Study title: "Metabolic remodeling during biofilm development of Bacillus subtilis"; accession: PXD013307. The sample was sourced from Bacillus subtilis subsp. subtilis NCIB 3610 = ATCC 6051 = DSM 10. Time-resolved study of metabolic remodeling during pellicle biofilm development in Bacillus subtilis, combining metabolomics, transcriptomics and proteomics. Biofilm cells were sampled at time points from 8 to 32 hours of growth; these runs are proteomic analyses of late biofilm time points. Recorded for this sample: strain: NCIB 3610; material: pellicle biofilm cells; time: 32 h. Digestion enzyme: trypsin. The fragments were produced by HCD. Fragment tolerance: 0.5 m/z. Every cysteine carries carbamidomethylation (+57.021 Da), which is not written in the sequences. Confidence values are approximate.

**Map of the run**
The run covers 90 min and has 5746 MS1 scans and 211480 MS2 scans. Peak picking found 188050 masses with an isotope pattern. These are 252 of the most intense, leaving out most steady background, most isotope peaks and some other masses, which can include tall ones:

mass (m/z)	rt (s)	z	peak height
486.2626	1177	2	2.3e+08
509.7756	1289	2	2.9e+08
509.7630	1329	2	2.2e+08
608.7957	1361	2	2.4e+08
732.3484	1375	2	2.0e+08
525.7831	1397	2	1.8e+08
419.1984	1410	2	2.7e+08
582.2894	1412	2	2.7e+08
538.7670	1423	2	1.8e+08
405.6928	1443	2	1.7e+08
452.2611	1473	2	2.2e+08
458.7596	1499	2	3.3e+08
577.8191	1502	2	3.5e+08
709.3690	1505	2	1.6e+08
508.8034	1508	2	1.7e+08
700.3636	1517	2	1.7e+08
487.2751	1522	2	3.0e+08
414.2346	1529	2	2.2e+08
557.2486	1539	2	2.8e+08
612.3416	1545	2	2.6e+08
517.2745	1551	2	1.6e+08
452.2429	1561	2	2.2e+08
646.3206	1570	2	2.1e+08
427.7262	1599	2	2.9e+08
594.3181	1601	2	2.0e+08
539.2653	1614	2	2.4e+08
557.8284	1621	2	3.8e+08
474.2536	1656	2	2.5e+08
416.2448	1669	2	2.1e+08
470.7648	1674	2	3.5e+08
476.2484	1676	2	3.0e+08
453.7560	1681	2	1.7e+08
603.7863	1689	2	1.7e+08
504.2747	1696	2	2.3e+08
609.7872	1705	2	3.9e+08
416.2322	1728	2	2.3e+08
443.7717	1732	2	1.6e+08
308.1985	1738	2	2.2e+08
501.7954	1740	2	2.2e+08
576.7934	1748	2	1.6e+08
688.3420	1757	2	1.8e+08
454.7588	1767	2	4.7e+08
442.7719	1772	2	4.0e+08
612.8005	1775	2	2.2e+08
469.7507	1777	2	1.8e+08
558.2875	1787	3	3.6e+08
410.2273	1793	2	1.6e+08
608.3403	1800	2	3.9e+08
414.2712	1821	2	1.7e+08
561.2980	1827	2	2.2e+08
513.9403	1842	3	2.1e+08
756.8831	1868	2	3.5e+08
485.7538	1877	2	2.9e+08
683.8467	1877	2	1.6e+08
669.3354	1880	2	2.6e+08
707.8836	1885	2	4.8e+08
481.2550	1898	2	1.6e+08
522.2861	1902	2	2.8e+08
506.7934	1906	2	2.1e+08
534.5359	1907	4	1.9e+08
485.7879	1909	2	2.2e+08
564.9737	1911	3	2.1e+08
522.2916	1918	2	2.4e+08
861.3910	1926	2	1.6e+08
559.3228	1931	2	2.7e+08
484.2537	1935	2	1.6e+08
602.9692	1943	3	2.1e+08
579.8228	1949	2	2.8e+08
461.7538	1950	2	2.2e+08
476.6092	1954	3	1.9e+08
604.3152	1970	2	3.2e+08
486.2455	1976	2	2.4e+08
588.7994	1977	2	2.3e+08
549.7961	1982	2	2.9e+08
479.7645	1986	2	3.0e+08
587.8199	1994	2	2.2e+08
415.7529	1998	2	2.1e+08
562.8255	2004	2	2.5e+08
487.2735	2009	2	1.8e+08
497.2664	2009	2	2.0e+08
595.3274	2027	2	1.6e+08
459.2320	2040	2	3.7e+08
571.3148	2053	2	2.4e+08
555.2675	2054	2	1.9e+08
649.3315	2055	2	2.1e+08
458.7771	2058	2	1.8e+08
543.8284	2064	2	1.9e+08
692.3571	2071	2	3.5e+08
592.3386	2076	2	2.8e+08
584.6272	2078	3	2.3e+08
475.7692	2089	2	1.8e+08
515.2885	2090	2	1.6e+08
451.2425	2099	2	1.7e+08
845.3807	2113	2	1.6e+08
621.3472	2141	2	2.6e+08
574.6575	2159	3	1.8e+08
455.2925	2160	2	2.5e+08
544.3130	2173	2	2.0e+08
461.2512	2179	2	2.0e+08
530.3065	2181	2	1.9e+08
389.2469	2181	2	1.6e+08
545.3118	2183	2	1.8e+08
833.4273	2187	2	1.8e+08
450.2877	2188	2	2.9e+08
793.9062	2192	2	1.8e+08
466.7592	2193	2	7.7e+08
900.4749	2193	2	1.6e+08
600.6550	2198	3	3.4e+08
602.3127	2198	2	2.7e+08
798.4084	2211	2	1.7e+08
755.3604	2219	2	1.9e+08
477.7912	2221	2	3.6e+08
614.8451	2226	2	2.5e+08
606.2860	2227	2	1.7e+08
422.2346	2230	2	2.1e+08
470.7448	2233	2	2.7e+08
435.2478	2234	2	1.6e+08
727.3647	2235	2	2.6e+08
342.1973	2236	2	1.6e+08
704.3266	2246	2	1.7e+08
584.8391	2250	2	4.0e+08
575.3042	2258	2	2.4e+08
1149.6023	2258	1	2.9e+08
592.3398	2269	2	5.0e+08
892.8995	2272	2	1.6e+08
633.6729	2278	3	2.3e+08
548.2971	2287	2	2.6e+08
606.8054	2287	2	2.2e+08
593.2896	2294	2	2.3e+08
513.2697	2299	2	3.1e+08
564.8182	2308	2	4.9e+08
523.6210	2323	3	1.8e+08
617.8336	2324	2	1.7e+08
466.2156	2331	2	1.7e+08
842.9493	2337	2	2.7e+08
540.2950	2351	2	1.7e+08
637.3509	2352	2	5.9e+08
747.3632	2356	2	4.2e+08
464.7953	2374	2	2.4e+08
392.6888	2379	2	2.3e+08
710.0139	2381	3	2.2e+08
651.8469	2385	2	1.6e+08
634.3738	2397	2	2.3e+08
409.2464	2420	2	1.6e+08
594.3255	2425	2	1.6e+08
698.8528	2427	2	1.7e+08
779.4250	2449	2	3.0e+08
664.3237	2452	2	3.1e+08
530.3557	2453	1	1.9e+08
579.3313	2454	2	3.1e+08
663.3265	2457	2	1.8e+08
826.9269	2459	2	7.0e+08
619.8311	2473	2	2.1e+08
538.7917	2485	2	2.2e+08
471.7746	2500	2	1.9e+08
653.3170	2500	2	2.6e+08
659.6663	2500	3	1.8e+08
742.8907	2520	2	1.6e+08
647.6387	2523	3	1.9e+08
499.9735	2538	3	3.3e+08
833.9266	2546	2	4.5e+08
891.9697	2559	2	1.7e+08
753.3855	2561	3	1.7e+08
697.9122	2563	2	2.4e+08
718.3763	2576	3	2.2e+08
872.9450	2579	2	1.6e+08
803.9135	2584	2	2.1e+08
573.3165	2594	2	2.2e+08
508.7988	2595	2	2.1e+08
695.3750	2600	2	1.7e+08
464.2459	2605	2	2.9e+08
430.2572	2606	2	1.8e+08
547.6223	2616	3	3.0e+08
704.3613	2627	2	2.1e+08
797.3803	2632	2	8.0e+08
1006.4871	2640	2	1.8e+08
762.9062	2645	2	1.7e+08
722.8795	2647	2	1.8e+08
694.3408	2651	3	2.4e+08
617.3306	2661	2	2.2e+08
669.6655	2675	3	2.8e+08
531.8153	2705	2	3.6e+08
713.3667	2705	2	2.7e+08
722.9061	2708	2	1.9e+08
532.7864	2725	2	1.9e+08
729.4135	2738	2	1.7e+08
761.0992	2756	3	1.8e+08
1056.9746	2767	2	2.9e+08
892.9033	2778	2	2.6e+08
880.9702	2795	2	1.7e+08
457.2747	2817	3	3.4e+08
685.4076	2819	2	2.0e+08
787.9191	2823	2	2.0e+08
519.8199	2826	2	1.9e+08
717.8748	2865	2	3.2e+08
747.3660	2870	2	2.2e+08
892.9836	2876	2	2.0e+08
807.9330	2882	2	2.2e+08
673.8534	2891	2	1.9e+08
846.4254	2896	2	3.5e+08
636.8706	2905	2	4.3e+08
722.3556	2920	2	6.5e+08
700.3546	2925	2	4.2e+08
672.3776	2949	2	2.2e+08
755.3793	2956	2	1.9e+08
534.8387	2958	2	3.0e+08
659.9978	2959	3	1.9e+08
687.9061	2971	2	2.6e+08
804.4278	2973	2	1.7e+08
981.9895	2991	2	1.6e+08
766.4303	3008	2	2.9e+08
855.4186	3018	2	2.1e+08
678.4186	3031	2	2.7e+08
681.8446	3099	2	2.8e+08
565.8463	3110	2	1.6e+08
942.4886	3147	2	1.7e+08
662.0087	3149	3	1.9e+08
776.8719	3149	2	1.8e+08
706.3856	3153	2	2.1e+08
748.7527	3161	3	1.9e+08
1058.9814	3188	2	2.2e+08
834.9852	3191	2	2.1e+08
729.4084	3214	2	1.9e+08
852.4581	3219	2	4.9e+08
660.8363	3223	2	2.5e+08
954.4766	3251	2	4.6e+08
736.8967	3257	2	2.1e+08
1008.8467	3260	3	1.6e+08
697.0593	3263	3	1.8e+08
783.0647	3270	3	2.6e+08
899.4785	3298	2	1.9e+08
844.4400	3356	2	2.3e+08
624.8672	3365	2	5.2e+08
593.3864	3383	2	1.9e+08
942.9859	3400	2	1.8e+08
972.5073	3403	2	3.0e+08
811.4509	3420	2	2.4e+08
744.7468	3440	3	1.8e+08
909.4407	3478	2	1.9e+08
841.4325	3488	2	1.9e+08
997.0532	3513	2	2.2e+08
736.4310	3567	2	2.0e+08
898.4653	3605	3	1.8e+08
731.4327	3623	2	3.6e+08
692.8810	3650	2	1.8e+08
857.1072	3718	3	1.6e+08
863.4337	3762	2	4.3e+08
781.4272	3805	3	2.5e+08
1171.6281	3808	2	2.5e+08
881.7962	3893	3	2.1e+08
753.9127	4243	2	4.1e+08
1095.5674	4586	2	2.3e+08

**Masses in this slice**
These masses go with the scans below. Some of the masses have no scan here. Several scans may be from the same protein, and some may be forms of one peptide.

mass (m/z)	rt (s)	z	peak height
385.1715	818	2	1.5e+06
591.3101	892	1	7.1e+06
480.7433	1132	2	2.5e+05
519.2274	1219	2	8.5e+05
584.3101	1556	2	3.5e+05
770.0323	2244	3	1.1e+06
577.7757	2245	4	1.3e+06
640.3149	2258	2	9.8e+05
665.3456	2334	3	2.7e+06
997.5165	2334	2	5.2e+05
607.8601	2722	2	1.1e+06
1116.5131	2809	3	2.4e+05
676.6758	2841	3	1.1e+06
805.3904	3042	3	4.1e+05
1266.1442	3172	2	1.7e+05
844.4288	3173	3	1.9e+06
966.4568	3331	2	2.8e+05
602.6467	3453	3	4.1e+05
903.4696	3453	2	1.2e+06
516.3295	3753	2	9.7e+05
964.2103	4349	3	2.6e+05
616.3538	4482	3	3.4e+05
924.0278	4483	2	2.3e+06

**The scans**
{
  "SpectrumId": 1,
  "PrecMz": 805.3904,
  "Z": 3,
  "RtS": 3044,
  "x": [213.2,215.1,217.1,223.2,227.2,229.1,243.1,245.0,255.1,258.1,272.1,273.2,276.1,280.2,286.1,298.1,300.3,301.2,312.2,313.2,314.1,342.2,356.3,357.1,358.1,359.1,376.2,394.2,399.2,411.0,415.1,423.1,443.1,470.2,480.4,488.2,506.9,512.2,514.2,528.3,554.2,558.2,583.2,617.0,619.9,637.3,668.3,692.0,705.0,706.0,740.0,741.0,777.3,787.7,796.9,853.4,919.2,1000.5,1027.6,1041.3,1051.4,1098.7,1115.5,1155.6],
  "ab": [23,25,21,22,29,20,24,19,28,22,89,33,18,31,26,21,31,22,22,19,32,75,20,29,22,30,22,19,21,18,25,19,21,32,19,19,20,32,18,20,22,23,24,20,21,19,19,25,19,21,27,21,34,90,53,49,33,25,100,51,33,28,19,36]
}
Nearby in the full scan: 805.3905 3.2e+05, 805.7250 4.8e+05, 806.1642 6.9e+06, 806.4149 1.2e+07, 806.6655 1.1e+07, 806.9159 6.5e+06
Explained peaks: 480.4 y4, 668.3 y6 +ST, 853.4 y8 +NA, 705.0 y13^2, 470.2 y13^3, 796.9 y15^2 +LA, 919.2 y17^2 +MI, 1000.5 y18^2 +Y, 1051.4 y19^2 +T, 1115.5 y20^2 +E, 314.1 b3 +ALE, 415.1 b4 +T, 229.1 y2-17, 286.1 a3, 1041.3 y10 or b19^2
First choice: ALETYMILATEHGMNASTFSAR
Confidence: 0.99
Protein: Citrate synthase 1 (citA, P39119)

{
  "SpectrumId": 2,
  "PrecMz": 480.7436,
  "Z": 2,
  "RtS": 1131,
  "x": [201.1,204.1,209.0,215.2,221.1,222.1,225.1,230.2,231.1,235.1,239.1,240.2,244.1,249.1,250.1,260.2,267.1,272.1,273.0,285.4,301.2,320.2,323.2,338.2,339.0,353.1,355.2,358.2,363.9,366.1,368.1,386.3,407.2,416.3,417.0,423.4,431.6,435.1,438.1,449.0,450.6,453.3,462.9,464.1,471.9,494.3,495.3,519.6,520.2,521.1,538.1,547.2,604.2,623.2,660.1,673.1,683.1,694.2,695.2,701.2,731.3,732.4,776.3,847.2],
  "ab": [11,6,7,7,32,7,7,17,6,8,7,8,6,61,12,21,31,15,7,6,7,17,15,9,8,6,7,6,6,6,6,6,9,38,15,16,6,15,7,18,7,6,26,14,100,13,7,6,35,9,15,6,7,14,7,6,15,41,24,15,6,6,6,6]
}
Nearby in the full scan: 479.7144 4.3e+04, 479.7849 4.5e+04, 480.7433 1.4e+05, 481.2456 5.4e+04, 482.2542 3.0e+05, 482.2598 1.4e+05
Explained peaks: 260.2 y2 +LK, 423.4 y3 +Y, 494.3 y4 +A, 623.2 y5 +E, 694.2 y6 +A, 416.3 y7^2 +H, 267.1 b2 +EH, 338.2 b3 +A, 538.1 b5 +EA, 701.2 b6 +Y, 249.1 b2-18, 320.2 b3-18, 449.0 b4-18, 520.2 b5-18, 239.1 a2, 471.9 precursor-18^2, 521.1 b5-18 13C, 695.2 y6 13C
First choice: EHAEAYLK
Confidence: 0.99
Protein: Citrate synthase 1 (citA, P39119)

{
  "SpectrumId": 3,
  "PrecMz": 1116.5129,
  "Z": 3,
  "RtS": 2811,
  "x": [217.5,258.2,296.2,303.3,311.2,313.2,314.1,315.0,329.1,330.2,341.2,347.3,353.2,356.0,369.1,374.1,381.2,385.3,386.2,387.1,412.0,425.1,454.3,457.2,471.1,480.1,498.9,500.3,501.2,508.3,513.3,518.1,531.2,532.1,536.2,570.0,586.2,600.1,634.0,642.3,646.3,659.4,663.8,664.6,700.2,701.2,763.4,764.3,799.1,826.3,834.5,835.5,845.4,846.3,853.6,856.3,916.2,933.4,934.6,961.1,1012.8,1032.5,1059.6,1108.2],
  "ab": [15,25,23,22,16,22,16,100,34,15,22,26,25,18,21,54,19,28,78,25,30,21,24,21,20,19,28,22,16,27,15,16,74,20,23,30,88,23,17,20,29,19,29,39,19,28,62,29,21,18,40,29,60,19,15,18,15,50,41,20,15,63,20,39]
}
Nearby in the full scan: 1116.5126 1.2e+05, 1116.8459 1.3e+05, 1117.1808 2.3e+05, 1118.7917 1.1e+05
Explained peaks: 347.3 y3 +EAK, 531.2 y5 +PS, 659.4 y6 +Q, 845.4 y8 +GE, 1059.6 y10 +LT, 1108.2 y19^2, 315.0 b3 +GEQ, 386.2 b4 +A, 663.8 b13^2, 513.3 y5-18, 642.3 y6-17, 369.1 b4-17, 387.1 b4 13C, 532.1 y5 13C, 846.3 y8 13C
First choice: GEQAIAPSSQYGHVENYYYMLTGEQPSEAK
Confidence: 0.90
Protein: Citrate synthase 1 (citA, P39119)

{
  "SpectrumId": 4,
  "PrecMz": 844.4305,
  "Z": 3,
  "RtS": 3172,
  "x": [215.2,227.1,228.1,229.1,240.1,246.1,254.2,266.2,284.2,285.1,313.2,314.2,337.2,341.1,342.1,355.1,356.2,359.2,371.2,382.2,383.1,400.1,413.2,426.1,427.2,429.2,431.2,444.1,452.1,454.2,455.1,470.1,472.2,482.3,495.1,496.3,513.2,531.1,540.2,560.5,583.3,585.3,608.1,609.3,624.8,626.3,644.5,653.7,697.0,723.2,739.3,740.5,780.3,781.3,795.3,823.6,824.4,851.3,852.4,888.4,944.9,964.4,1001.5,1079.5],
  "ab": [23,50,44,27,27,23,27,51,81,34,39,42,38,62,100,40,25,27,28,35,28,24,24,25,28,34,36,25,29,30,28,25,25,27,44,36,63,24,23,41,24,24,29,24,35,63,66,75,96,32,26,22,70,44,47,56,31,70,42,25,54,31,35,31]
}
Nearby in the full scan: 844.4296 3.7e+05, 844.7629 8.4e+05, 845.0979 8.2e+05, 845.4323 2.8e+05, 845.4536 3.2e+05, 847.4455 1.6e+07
Explained peaks: 284.2 y2 +HK, 431.2 y3 +F, 560.5 y4 +E, 723.2 y5 +Y, 780.3 y6 +G, 851.3 y7 +A, 426.1 y7^2, 964.4 y8 +L, 1079.5 y9 +D, 540.2 y9^2, 697.0 y12^2 +SPE, 795.3 y14^2 +PV, 823.6 y15^2 +G, 888.4 y16^2 +E, 944.9 y17^2 +I, 531.1 b6, 644.5 b7 +L, 413.2 y3-18, 400.1 b5-18, 739.3 b8-18, 246.1 a3, 266.2 y2-18 or b6^2, 781.3 y6 13C, 852.4 y7 13C
First choice: TATGSLLIEGPVSPEDLAGYEFHK
Confidence: 0.50
Also possible: TATGSILIEGPVSPEDLAGYEFHK (0.50)
These differ only by I and L, which have the same mass.
Protein: Acetoin utilization protein AcuA (acuA, P39065)

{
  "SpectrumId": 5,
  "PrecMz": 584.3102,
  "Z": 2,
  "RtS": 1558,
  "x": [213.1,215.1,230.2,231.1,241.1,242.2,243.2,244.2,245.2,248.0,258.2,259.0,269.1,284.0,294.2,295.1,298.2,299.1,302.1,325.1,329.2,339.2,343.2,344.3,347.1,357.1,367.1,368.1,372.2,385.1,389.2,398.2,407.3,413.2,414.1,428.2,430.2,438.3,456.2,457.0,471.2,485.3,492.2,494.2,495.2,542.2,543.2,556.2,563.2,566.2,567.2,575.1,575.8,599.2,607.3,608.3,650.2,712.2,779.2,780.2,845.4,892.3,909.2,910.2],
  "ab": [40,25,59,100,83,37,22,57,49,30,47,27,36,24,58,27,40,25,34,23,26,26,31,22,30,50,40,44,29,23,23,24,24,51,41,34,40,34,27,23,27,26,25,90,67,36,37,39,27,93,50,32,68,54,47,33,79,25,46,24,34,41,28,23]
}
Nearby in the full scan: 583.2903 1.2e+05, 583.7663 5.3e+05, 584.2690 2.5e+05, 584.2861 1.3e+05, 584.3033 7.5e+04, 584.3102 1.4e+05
Explained peaks: 347.1 y3 +GDR, 599.2 y5 +HD, 712.2 y6 +I, 413.2 y7^2 +L, 492.2 y9^2 +AS, 343.2 b4, 456.2 b5 +L, 329.2 y3-18, 325.1 b4-18, 575.1 precursor-18^2
First choice: LAASLIHDGDR
Confidence: 0.98
Protein: HTH-type transcriptional repressor GlcR (glcR, P94591)

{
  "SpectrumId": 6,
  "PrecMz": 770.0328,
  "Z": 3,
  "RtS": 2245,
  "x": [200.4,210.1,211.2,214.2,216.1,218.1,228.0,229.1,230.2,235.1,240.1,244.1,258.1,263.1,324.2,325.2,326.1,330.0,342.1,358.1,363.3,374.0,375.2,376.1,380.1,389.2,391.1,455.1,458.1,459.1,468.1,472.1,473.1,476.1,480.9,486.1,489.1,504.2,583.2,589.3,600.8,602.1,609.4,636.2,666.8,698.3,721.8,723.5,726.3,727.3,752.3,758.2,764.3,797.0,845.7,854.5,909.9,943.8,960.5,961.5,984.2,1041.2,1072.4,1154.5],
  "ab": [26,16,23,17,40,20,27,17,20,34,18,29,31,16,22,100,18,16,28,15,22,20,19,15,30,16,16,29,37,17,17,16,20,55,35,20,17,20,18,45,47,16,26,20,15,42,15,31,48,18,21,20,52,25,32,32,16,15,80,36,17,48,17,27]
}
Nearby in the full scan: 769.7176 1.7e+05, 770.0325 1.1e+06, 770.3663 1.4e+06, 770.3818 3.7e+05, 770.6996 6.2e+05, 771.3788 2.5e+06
Explained peaks: 389.2 y4, 476.1 y5 +S, 589.3 y6 +L, 726.3 y7 +H, 480.9 y9^2 +PH, 609.4 y11^2 +QE, 666.8 y12^2 +D, 797.0 y14^2 +FL, 854.5 y15^2 +D, 984.2 y17^2 +MQ, 1041.2 y18^2 +N, 228.0 b2 +QV, 342.1 b3 +N, 473.1 b4 +M, 210.1 b2-18, 455.1 b4-18, 583.2 b5-18, 698.3 b6-18, 723.5 y13^2 or b12^2, 960.5 y9 or b16^2, 1072.4 b19-18^2 or y10-17, 764.3 precursor-18^3, 727.3 y7 13C
First choice: QVNMQDFLDQEPHHLSGGQK
Confidence: 0.99
Protein: Energy-coupling factor transporter ATP-binding protein EcfA1 (ecfA, P40735)

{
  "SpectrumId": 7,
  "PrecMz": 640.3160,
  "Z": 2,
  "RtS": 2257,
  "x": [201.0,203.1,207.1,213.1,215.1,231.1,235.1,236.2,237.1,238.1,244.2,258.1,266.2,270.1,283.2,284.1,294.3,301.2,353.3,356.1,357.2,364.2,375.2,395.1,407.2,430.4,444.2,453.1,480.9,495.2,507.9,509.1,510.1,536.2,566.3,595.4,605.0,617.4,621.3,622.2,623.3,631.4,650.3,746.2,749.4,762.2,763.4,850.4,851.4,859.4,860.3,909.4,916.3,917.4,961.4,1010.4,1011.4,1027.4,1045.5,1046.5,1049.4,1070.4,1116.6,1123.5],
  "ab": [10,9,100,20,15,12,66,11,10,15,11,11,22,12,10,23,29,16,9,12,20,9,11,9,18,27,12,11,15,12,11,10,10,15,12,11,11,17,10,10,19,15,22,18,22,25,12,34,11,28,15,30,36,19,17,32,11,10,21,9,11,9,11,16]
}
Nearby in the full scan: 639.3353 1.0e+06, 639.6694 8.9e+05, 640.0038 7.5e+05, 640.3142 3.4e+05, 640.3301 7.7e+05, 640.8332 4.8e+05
Explained peaks: 294.3 y2 +FK, 407.2 y3 +I, 536.2 y4 +E, 762.2 y6 +PE, 859.4 y7 +P, 430.4 y7^2, 916.3 y8 +G, 1045.5 y9 +E, 1116.6 y10 +A, 235.1 b2 +YA, 364.2 b3 +E, 1027.4 y9-18, 207.1 a2, 631.4 precursor-18^2, 763.4 y6 13C, 860.3 y7 13C, 917.4 y8 13C, 1046.5 y9 13C
First choice: YAEGPPEEIFK
Confidence: 0.99
Protein: Energy-coupling factor transporter ATP-binding protein EcfA1 (ecfA, P40735)

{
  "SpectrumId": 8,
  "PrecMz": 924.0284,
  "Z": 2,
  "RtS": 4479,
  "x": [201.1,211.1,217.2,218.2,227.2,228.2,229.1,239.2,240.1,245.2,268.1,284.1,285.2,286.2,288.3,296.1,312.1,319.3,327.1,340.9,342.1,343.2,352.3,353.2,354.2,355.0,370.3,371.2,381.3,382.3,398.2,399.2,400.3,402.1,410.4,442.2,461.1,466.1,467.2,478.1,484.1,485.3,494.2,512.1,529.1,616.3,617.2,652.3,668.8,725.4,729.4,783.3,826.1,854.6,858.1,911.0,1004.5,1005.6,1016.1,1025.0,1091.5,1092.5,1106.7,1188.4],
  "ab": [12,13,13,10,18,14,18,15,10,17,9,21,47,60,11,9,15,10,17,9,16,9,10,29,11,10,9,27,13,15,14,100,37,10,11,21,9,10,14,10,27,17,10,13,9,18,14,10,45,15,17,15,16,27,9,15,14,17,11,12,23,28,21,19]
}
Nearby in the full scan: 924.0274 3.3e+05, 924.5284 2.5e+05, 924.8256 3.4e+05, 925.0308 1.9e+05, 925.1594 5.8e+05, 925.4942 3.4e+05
Explained peaks: 288.3 y2 +LR, 616.3 y5 +SQL, 729.4 y6 +L, 1004.5 y8 +FQ, 1091.5 y9 +S, 668.8 y11^2 +PF, 284.1 b3 +IGL, 399.2 b4 +D, 494.2 b5-18, 371.2 a4, 400.3 b4 13C
First choice: IGLDLPFSFQLSQLLR
Confidence: 0.99
Protein: Energy-coupling factor transporter ATP-binding protein EcfA1 (ecfA, P40735)

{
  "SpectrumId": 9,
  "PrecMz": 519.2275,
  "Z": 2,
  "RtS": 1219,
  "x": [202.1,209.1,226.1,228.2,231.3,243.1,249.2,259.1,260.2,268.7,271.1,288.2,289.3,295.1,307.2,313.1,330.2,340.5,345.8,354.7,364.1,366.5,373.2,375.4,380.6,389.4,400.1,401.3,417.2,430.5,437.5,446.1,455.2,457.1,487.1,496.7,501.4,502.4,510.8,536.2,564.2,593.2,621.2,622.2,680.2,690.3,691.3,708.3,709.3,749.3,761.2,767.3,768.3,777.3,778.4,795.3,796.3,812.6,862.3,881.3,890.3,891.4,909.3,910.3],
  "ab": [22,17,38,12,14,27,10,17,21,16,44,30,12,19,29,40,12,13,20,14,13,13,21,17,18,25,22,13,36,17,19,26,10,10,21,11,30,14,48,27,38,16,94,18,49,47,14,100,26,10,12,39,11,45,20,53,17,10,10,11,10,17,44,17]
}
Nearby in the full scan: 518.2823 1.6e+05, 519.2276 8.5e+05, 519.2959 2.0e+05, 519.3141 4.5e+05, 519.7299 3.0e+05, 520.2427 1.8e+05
Explained peaks: none made
First choice: none found

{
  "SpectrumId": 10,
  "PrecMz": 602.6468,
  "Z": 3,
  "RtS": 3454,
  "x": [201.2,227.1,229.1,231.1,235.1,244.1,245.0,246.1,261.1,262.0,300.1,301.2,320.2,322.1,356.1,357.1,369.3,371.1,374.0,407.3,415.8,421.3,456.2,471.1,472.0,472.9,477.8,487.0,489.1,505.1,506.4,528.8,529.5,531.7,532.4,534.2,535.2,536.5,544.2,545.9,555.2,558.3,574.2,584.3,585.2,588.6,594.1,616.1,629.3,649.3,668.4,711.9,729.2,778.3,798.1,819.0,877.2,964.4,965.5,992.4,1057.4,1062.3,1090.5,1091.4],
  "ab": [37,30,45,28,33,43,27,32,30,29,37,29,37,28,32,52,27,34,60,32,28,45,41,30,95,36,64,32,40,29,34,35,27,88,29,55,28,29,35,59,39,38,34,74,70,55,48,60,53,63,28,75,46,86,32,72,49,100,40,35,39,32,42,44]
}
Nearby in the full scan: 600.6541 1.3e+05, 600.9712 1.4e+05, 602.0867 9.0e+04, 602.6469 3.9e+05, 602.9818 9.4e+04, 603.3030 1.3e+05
Explained peaks: 322.1 y2 +FR, 534.2 y4 +IV, 649.3 y5 +D, 778.3 y6 +E, 964.4 y8 +SV, 246.1 b2 +MN, 374.0 b3 +Q, 616.1 b5 +NQ, 729.2 b6 +L, 965.5 y8 13C
First choice: MNQNQLISVEDIVFR
Confidence: 0.99
Protein: Energy-coupling factor transporter ATP-binding protein EcfA1 (ecfA, P40735)

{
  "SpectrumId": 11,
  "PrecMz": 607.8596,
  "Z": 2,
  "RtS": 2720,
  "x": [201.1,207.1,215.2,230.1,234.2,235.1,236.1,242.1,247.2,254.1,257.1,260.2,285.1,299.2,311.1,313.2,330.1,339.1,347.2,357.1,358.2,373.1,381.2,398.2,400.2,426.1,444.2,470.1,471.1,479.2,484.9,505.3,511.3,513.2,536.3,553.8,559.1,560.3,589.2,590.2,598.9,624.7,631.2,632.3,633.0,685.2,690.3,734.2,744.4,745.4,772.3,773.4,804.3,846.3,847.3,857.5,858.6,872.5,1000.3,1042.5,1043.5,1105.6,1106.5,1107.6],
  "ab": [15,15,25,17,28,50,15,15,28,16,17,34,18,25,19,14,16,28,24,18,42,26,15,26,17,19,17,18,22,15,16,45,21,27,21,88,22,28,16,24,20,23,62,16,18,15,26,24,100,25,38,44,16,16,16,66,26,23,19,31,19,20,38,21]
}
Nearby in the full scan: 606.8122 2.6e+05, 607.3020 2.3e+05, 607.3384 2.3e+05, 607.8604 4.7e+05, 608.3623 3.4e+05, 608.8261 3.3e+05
Explained peaks: 234.2 y2 +SK, 347.2 y3 +L, 560.3 y5 +NV, 631.2 y6 +A, 744.4 y7 +L, 857.5 y8 +I, 1042.5 y10 +GQ, 230.1 b3 +TAG, 358.2 b4 +Q, 471.1 b5 +I, 330.1 a4 or y3-17, 598.9 precursor-18^2, 632.3 y6 13C, 745.4 y7 13C, 858.6 y8 13C, 1043.5 y10 13C
First choice: TAGQILANVLSK
Confidence: 0.99
Protein: Dipicolinate synthase subunit A (dpaA, Q04809)

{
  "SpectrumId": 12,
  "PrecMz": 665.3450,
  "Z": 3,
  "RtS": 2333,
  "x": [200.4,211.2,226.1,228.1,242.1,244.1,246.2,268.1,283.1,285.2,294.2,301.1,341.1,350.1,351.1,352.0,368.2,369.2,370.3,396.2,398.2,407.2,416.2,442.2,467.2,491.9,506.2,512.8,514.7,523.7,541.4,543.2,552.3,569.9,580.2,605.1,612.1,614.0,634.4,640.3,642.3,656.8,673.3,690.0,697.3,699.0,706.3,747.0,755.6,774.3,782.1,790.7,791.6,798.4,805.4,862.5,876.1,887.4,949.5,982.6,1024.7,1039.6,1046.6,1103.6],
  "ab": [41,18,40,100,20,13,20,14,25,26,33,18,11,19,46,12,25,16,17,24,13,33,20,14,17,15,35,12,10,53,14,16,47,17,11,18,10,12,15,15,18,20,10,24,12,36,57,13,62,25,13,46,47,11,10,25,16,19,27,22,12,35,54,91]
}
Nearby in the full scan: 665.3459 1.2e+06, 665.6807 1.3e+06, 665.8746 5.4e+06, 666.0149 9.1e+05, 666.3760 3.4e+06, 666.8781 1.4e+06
Explained peaks: 246.2 y2 +VK, 416.2 y4 +GL, 673.3 y6 +QE, 774.3 y7 +T, 887.4 y8 +L, 1024.7 y9 +H, 512.8 y9^2, 569.9 y10^2 +N, 634.4 y11^2 +E, 699.0 y12^2 +E, 755.6 y13^2 +L, 790.7 y14^2 +A, 876.1 y16^2 +GL, 244.1 b2 +EN, 301.1 b3 +G, 228.1 y2-18, 398.2 y4-18, 226.1 b2-18, 283.1 b3-18, 396.2 b4-18, 467.2 b5-18, 580.2 b6-18
First choice: ENGLALEENHLTQEGLVK
Confidence: 0.99
Protein: Energy-coupling factor transporter ATP-binding protein EcfA1 (ecfA, P40735)

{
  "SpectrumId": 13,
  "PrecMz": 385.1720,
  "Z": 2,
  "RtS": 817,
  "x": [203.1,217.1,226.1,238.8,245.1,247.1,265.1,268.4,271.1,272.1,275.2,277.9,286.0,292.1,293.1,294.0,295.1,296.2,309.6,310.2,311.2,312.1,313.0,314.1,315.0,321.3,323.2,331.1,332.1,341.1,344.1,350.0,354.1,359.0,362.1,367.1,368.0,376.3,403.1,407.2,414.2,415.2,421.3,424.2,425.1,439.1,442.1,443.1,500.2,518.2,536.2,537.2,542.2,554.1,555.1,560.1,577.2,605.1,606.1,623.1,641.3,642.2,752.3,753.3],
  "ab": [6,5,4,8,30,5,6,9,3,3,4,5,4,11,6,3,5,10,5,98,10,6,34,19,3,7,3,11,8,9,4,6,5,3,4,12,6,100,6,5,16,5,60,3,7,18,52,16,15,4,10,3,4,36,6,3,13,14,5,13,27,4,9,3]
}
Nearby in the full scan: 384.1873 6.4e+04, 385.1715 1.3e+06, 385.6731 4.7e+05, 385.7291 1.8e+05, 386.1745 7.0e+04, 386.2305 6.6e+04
Explained peaks: none made
First choice: none found

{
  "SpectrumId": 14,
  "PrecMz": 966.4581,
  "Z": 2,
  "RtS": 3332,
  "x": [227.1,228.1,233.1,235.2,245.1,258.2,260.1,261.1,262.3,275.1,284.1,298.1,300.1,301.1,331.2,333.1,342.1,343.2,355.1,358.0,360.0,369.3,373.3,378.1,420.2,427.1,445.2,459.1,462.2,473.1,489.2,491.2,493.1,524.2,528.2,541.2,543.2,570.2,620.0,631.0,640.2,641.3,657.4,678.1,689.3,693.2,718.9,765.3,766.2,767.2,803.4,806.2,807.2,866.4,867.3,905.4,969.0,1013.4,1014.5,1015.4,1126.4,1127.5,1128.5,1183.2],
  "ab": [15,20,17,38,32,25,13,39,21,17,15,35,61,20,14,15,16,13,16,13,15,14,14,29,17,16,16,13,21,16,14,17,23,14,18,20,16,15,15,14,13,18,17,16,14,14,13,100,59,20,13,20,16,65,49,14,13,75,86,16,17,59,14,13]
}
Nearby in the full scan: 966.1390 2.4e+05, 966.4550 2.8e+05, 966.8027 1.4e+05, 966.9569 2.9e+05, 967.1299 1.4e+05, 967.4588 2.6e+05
Explained peaks: 333.1 y3 +ASR, 420.2 y4 +S, 765.3 y7 +PTF, 866.4 y8 +T, 1013.4 y9 +F, 1126.4 y10 +L, 300.1 b3 +AID, 806.2 b7, 245.1 y2-17, 766.2 y7 13C
First choice: AIDFDDELFTPTFSASR
Confidence: 0.99
Protein: Citrate synthase 1 (citA, P39119)

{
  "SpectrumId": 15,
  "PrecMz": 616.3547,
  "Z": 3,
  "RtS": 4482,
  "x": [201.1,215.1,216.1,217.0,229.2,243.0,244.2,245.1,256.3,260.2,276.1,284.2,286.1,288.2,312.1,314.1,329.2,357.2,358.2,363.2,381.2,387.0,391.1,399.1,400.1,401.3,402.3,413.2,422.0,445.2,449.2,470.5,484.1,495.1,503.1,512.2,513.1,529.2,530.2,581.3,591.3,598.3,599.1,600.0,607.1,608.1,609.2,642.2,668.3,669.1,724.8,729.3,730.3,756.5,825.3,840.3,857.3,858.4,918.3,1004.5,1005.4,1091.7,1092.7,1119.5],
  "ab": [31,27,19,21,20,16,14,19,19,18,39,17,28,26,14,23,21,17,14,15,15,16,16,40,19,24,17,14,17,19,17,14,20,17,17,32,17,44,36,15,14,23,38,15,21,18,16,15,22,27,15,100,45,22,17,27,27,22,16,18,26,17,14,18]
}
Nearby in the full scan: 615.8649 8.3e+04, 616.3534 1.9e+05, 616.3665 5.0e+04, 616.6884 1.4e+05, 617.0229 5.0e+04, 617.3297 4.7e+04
Same neutral mass as scan 8, at another charge and at about the same time. Shared peaks include that scan's b3, b4, y2, y6, y8 and y9.
Explained peaks: 288.2 y2 +LR, 401.3 y3 +L, 201.1 y3^2, 529.2 y4 +Q, 729.3 y6 +LS, 857.3 y7 +Q, 1004.5 y8 +F, 503.1 y8^2, 1091.7 y9 +S, 668.3 y11^2 +PF, 724.8 y12^2 +L, 284.2 b3 +IGL, 399.1 b4 +D, 512.2 b5 +L, 756.5 b7 +PF, 598.3 y5-18, 381.2 b4-18, 591.3 b6-18, 730.3 y6 13C, 1092.7 y9 13C
First choice: IGLDLPFSFQLSQLLR
Confidence: 0.99
Protein: Energy-coupling factor transporter ATP-binding protein EcfA1 (ecfA, P40735)

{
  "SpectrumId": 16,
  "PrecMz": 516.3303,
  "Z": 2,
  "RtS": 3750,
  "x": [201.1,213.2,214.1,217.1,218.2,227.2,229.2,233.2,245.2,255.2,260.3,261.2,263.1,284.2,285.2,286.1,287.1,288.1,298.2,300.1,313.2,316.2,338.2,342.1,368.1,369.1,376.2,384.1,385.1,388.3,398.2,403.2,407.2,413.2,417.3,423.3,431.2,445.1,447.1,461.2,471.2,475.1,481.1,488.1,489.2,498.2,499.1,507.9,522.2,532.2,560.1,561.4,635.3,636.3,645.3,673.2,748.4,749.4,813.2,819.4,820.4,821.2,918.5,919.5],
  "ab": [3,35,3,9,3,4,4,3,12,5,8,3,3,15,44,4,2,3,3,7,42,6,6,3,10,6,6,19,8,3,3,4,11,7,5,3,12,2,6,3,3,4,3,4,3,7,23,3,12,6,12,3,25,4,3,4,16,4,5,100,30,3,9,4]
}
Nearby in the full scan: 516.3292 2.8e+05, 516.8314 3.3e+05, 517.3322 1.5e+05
Explained peaks: 260.3 y2 +LK, 407.2 y3 +F, 522.2 y4 +D, 635.3 y5 +L, 748.4 y6 +I, 819.4 y7 +A, 918.5 y8 +V, 213.2 b2 +LV, 284.2 b3 +A, 636.3 y5 13C, 749.4 y6 13C, 820.4 y7 13C, 919.5 y8 13C
First choice: LVAILDFLK
Confidence: 0.99
Protein: HTH-type transcriptional repressor GlcR (glcR, P94591)

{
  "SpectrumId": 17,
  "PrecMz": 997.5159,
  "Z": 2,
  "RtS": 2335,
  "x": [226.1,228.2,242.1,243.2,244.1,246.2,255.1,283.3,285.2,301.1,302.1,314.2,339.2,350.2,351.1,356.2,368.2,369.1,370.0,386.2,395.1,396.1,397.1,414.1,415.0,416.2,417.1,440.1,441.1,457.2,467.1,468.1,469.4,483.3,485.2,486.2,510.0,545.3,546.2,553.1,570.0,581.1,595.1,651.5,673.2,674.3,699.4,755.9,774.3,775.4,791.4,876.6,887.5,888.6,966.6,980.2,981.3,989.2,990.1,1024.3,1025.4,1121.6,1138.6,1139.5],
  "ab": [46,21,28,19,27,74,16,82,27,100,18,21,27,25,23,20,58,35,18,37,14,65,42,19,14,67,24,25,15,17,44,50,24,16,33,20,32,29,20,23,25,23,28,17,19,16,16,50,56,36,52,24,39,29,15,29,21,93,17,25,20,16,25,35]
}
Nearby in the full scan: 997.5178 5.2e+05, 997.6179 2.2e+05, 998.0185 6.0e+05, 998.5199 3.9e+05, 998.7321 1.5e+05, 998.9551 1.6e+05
The same neutral mass as scan 12, at another charge and at about the same time. The peaks in common include scan 12's b2, b3, y2, y4, y7, y8, y10^2 and y13^2.
Explained peaks: 246.2 y2 +VK, 416.2 y4 +GL, 545.3 y5 +E, 774.3 y7 +TQ, 887.5 y8 +L, 1138.6 y10 +NH, 570.0 y10^2, 755.9 y13^2 +LEE, 244.1 b2 +EN, 301.1 b3 +G, 414.1 b4 +L, 485.2 b5 +A, 228.2 y2-18, 1121.6 y10-17, 226.1 b2-18, 396.1 b4-18, 467.1 b5-18, 468.1 b5-17, 386.2 a4, 457.2 a5, 417.1 y4 13C, 775.4 y7 13C
First choice: ENGLALEENHLTQEGLVK
Confidence: 0.99
Protein: Energy-coupling factor transporter ATP-binding protein EcfA1 (ecfA, P40735)

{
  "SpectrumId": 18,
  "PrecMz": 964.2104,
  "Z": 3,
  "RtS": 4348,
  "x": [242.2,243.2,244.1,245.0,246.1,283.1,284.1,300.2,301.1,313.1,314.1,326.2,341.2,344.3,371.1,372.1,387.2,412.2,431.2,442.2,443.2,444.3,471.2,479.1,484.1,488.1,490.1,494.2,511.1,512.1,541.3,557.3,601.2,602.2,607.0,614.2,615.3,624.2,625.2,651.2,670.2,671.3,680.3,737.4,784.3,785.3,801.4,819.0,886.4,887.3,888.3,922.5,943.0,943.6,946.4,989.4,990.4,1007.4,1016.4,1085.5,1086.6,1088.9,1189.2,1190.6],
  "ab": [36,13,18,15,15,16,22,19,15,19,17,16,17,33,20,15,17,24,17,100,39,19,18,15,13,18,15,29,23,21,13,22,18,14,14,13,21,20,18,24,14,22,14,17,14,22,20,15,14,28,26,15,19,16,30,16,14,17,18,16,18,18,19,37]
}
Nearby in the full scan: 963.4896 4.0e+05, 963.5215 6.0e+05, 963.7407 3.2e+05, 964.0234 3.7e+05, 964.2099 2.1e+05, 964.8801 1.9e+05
Explained peaks: 442.2 y4, 557.3 y5 +D, 670.2 y6 +L, 801.4 y7 +M, 989.4 y9 +TS, 1190.6 y22^2, 284.1 b3 +VAI, 412.2 b5 +AG, 511.1 b6 +V, 922.5 b10, 737.4 b15^2, 624.2 b7 or b13^2, 443.2 y4 13C
First choice: VAIAGVIAARPDIIILDEATSMLDPIGR
Confidence: 0.90
Protein: Energy-coupling factor transporter ATP-binding protein EcfA1 (ecfA, P40735)

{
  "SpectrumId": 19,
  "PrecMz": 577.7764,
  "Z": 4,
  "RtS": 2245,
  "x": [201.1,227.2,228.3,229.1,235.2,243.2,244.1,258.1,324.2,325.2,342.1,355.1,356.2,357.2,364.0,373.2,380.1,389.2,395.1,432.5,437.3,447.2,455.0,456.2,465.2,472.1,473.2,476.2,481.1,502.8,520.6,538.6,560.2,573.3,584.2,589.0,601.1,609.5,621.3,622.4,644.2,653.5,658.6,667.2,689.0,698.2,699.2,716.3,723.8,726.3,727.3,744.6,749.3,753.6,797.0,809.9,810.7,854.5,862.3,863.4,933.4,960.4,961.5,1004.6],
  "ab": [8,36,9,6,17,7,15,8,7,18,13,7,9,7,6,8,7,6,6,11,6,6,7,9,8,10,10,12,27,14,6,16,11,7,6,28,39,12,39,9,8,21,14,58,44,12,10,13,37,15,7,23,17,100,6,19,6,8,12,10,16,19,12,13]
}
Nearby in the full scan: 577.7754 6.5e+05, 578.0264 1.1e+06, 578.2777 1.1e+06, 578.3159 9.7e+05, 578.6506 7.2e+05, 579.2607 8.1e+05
Same neutral mass as scan 6, at another charge and at about the same time. The peaks in common include scan 6's y4, y5, y6, y7, y11^2, y12^2, y14^2 and y15^2.
Explained peaks: 389.2 y4, 476.2 y5 +S, 589.0 y6 +L, 726.3 y7 +H, 609.5 y11^2, 667.2 y12^2 +D, 797.0 y14^2 +FL, 854.5 y15^2 +D, 342.1 b3 +QVN, 601.1 b5 +MQ, 716.3 b6 +D, 258.1 y2-17, 324.2 b3-18, 455.0 b4-18, 456.2 b4-17, 584.2 b5-17, 698.2 b6-18, 723.8 y13^2 or b12^2, 960.4 y9 or b16^2, 727.3 y7 13C
First choice: QVNMQDFLDQEPHHLSGGQK
Confidence: 0.99
Protein: Energy-coupling factor transporter ATP-binding protein EcfA1 (ecfA, P40735)

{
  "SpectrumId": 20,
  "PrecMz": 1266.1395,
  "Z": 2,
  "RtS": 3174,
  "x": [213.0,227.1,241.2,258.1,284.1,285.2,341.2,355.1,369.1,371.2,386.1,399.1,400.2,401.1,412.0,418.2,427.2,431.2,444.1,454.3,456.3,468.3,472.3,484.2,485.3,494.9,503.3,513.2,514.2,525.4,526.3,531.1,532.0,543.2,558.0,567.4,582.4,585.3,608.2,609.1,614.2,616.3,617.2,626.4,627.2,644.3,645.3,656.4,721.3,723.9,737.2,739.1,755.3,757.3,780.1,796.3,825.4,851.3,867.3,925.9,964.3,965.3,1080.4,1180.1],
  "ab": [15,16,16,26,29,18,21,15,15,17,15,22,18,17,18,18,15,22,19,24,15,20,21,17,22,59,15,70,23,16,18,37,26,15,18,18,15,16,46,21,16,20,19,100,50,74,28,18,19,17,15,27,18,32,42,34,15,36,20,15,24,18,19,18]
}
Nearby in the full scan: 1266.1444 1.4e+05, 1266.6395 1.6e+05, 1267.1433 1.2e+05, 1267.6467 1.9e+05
Explained peaks: 284.1 y2 +HK, 431.2 y3 +F, 780.1 y6 +GYE, 851.3 y7 +A, 964.3 y8 +L, 1180.1 y22^2, 418.2 b5, 531.1 b6 +L, 644.3 b7 +L, 757.3 b8 +I, 543.2 y4-17, 513.2 b6-18, 626.4 b7-18, 503.3 a6, 616.3 a7, 514.2 b6-18 13C, 627.2 b7-18 13C, 645.3 b7 13C, 965.3 y8 13C
First choice: TATGSLLIEGPVSPEDLAGYEFHK
Confidence: 0.45
Also possible: TATGSILIEGPVSPEDLAGYEFHK (0.45)
These differ only by I and L, which have the same mass.
Protein: Acetoin utilization protein AcuA (acuA, P39065)

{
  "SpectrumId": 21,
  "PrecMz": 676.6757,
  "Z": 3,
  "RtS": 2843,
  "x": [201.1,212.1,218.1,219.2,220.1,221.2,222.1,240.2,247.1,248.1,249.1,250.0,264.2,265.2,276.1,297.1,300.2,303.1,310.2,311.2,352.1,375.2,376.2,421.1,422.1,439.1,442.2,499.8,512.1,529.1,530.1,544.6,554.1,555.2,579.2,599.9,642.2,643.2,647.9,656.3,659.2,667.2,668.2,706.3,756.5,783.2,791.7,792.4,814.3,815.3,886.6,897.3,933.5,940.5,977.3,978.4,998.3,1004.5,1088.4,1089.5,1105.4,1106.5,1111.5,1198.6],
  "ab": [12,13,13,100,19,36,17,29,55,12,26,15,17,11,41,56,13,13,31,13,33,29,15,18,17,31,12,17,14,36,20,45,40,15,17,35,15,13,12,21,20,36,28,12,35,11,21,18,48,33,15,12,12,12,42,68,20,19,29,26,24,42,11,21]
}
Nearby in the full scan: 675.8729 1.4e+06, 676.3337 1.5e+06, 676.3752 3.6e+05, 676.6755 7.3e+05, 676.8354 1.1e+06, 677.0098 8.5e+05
Explained peaks: 218.1 y2 +AK, 897.3 y8, 499.8 y9^2 +T, 1111.5 y10 +I, 1198.6 y11 +S, 599.9 y11^2, 656.3 y12^2 +I, 706.3 y13^2 +V, 756.5 y14^2 +T, 792.4 y15^2 +A, 201.1 y2-17, 240.2 b2-18, 297.1 b3-18
First choice: EQGMATVISITHDLNEAAK
Confidence: 0.99
Protein: Energy-coupling factor transporter ATP-binding protein EcfA1 (ecfA, P40735)

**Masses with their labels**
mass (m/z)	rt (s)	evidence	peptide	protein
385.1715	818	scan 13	unassigned	-
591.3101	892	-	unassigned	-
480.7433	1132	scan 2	EHAEAYLK	citA
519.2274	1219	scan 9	unassigned	-
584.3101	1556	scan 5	LAASLIHDGDR	glcR
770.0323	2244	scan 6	QVNMQDFLDQEPHHLSGGQK	ecfA
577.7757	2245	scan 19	QVNMQDFLDQEPHHLSGGQK	ecfA
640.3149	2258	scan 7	YAEGPPEEIFK	ecfA
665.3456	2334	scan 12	ENGLALEENHLTQEGLVK	ecfA
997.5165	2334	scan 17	ENGLALEENHLTQEGLVK	ecfA
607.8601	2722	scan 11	TAGQILANVLSK	dpaA
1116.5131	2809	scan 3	GEQAIAPSSQYGHVENYYYMLTGEQPSEAK	citA
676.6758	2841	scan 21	EQGMATVISITHDLNEAAK	ecfA
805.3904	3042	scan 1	ALETYMILATEHGMNASTFSAR	citA
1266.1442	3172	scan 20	TATGSLLIEGPVSPEDLAGYEFHK (I or L uncertain)	acuA
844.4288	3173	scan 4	TATGSLLIEGPVSPEDLAGYEFHK (I or L uncertain)	acuA
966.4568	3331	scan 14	AIDFDDELFTPTFSASR	citA
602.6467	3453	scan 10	MNQNQLISVEDIVFR	ecfA
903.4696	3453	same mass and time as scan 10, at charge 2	MNQNQLISVEDIVFR	ecfA
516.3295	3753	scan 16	LVAILDFLK	glcR
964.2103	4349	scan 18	VAIAGVIAARPDIIILDEATSMLDPIGR	ecfA
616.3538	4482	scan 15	IGLDLPFSFQLSQLLR	ecfA
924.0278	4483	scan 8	IGLDLPFSFQLSQLLR	ecfA

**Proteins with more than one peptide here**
- Scans 1, 2, 3 and 14: 4 peptides of Citrate synthase 1 (citA, P39119). These scans cover residues 135-164, 167-188, 231-238 and 316-332 of its 366 residues.
- Scans 5 and 16: 2 peptides of HTH-type transcriptional repressor GlcR (glcR, P94591). These scans cover residues 7-15 and 85-95 of its 258 residues.
- Scans 6, 7, 8, 10, 12, 15, 17, 18, 19 and 21: 7 peptides of Energy-coupling factor transporter ATP-binding protein EcfA1 (ecfA, P40735). These scans cover residues 1-15, 129-148, 151-178, 190-208, 221-231 and 239-272 of its 281 residues.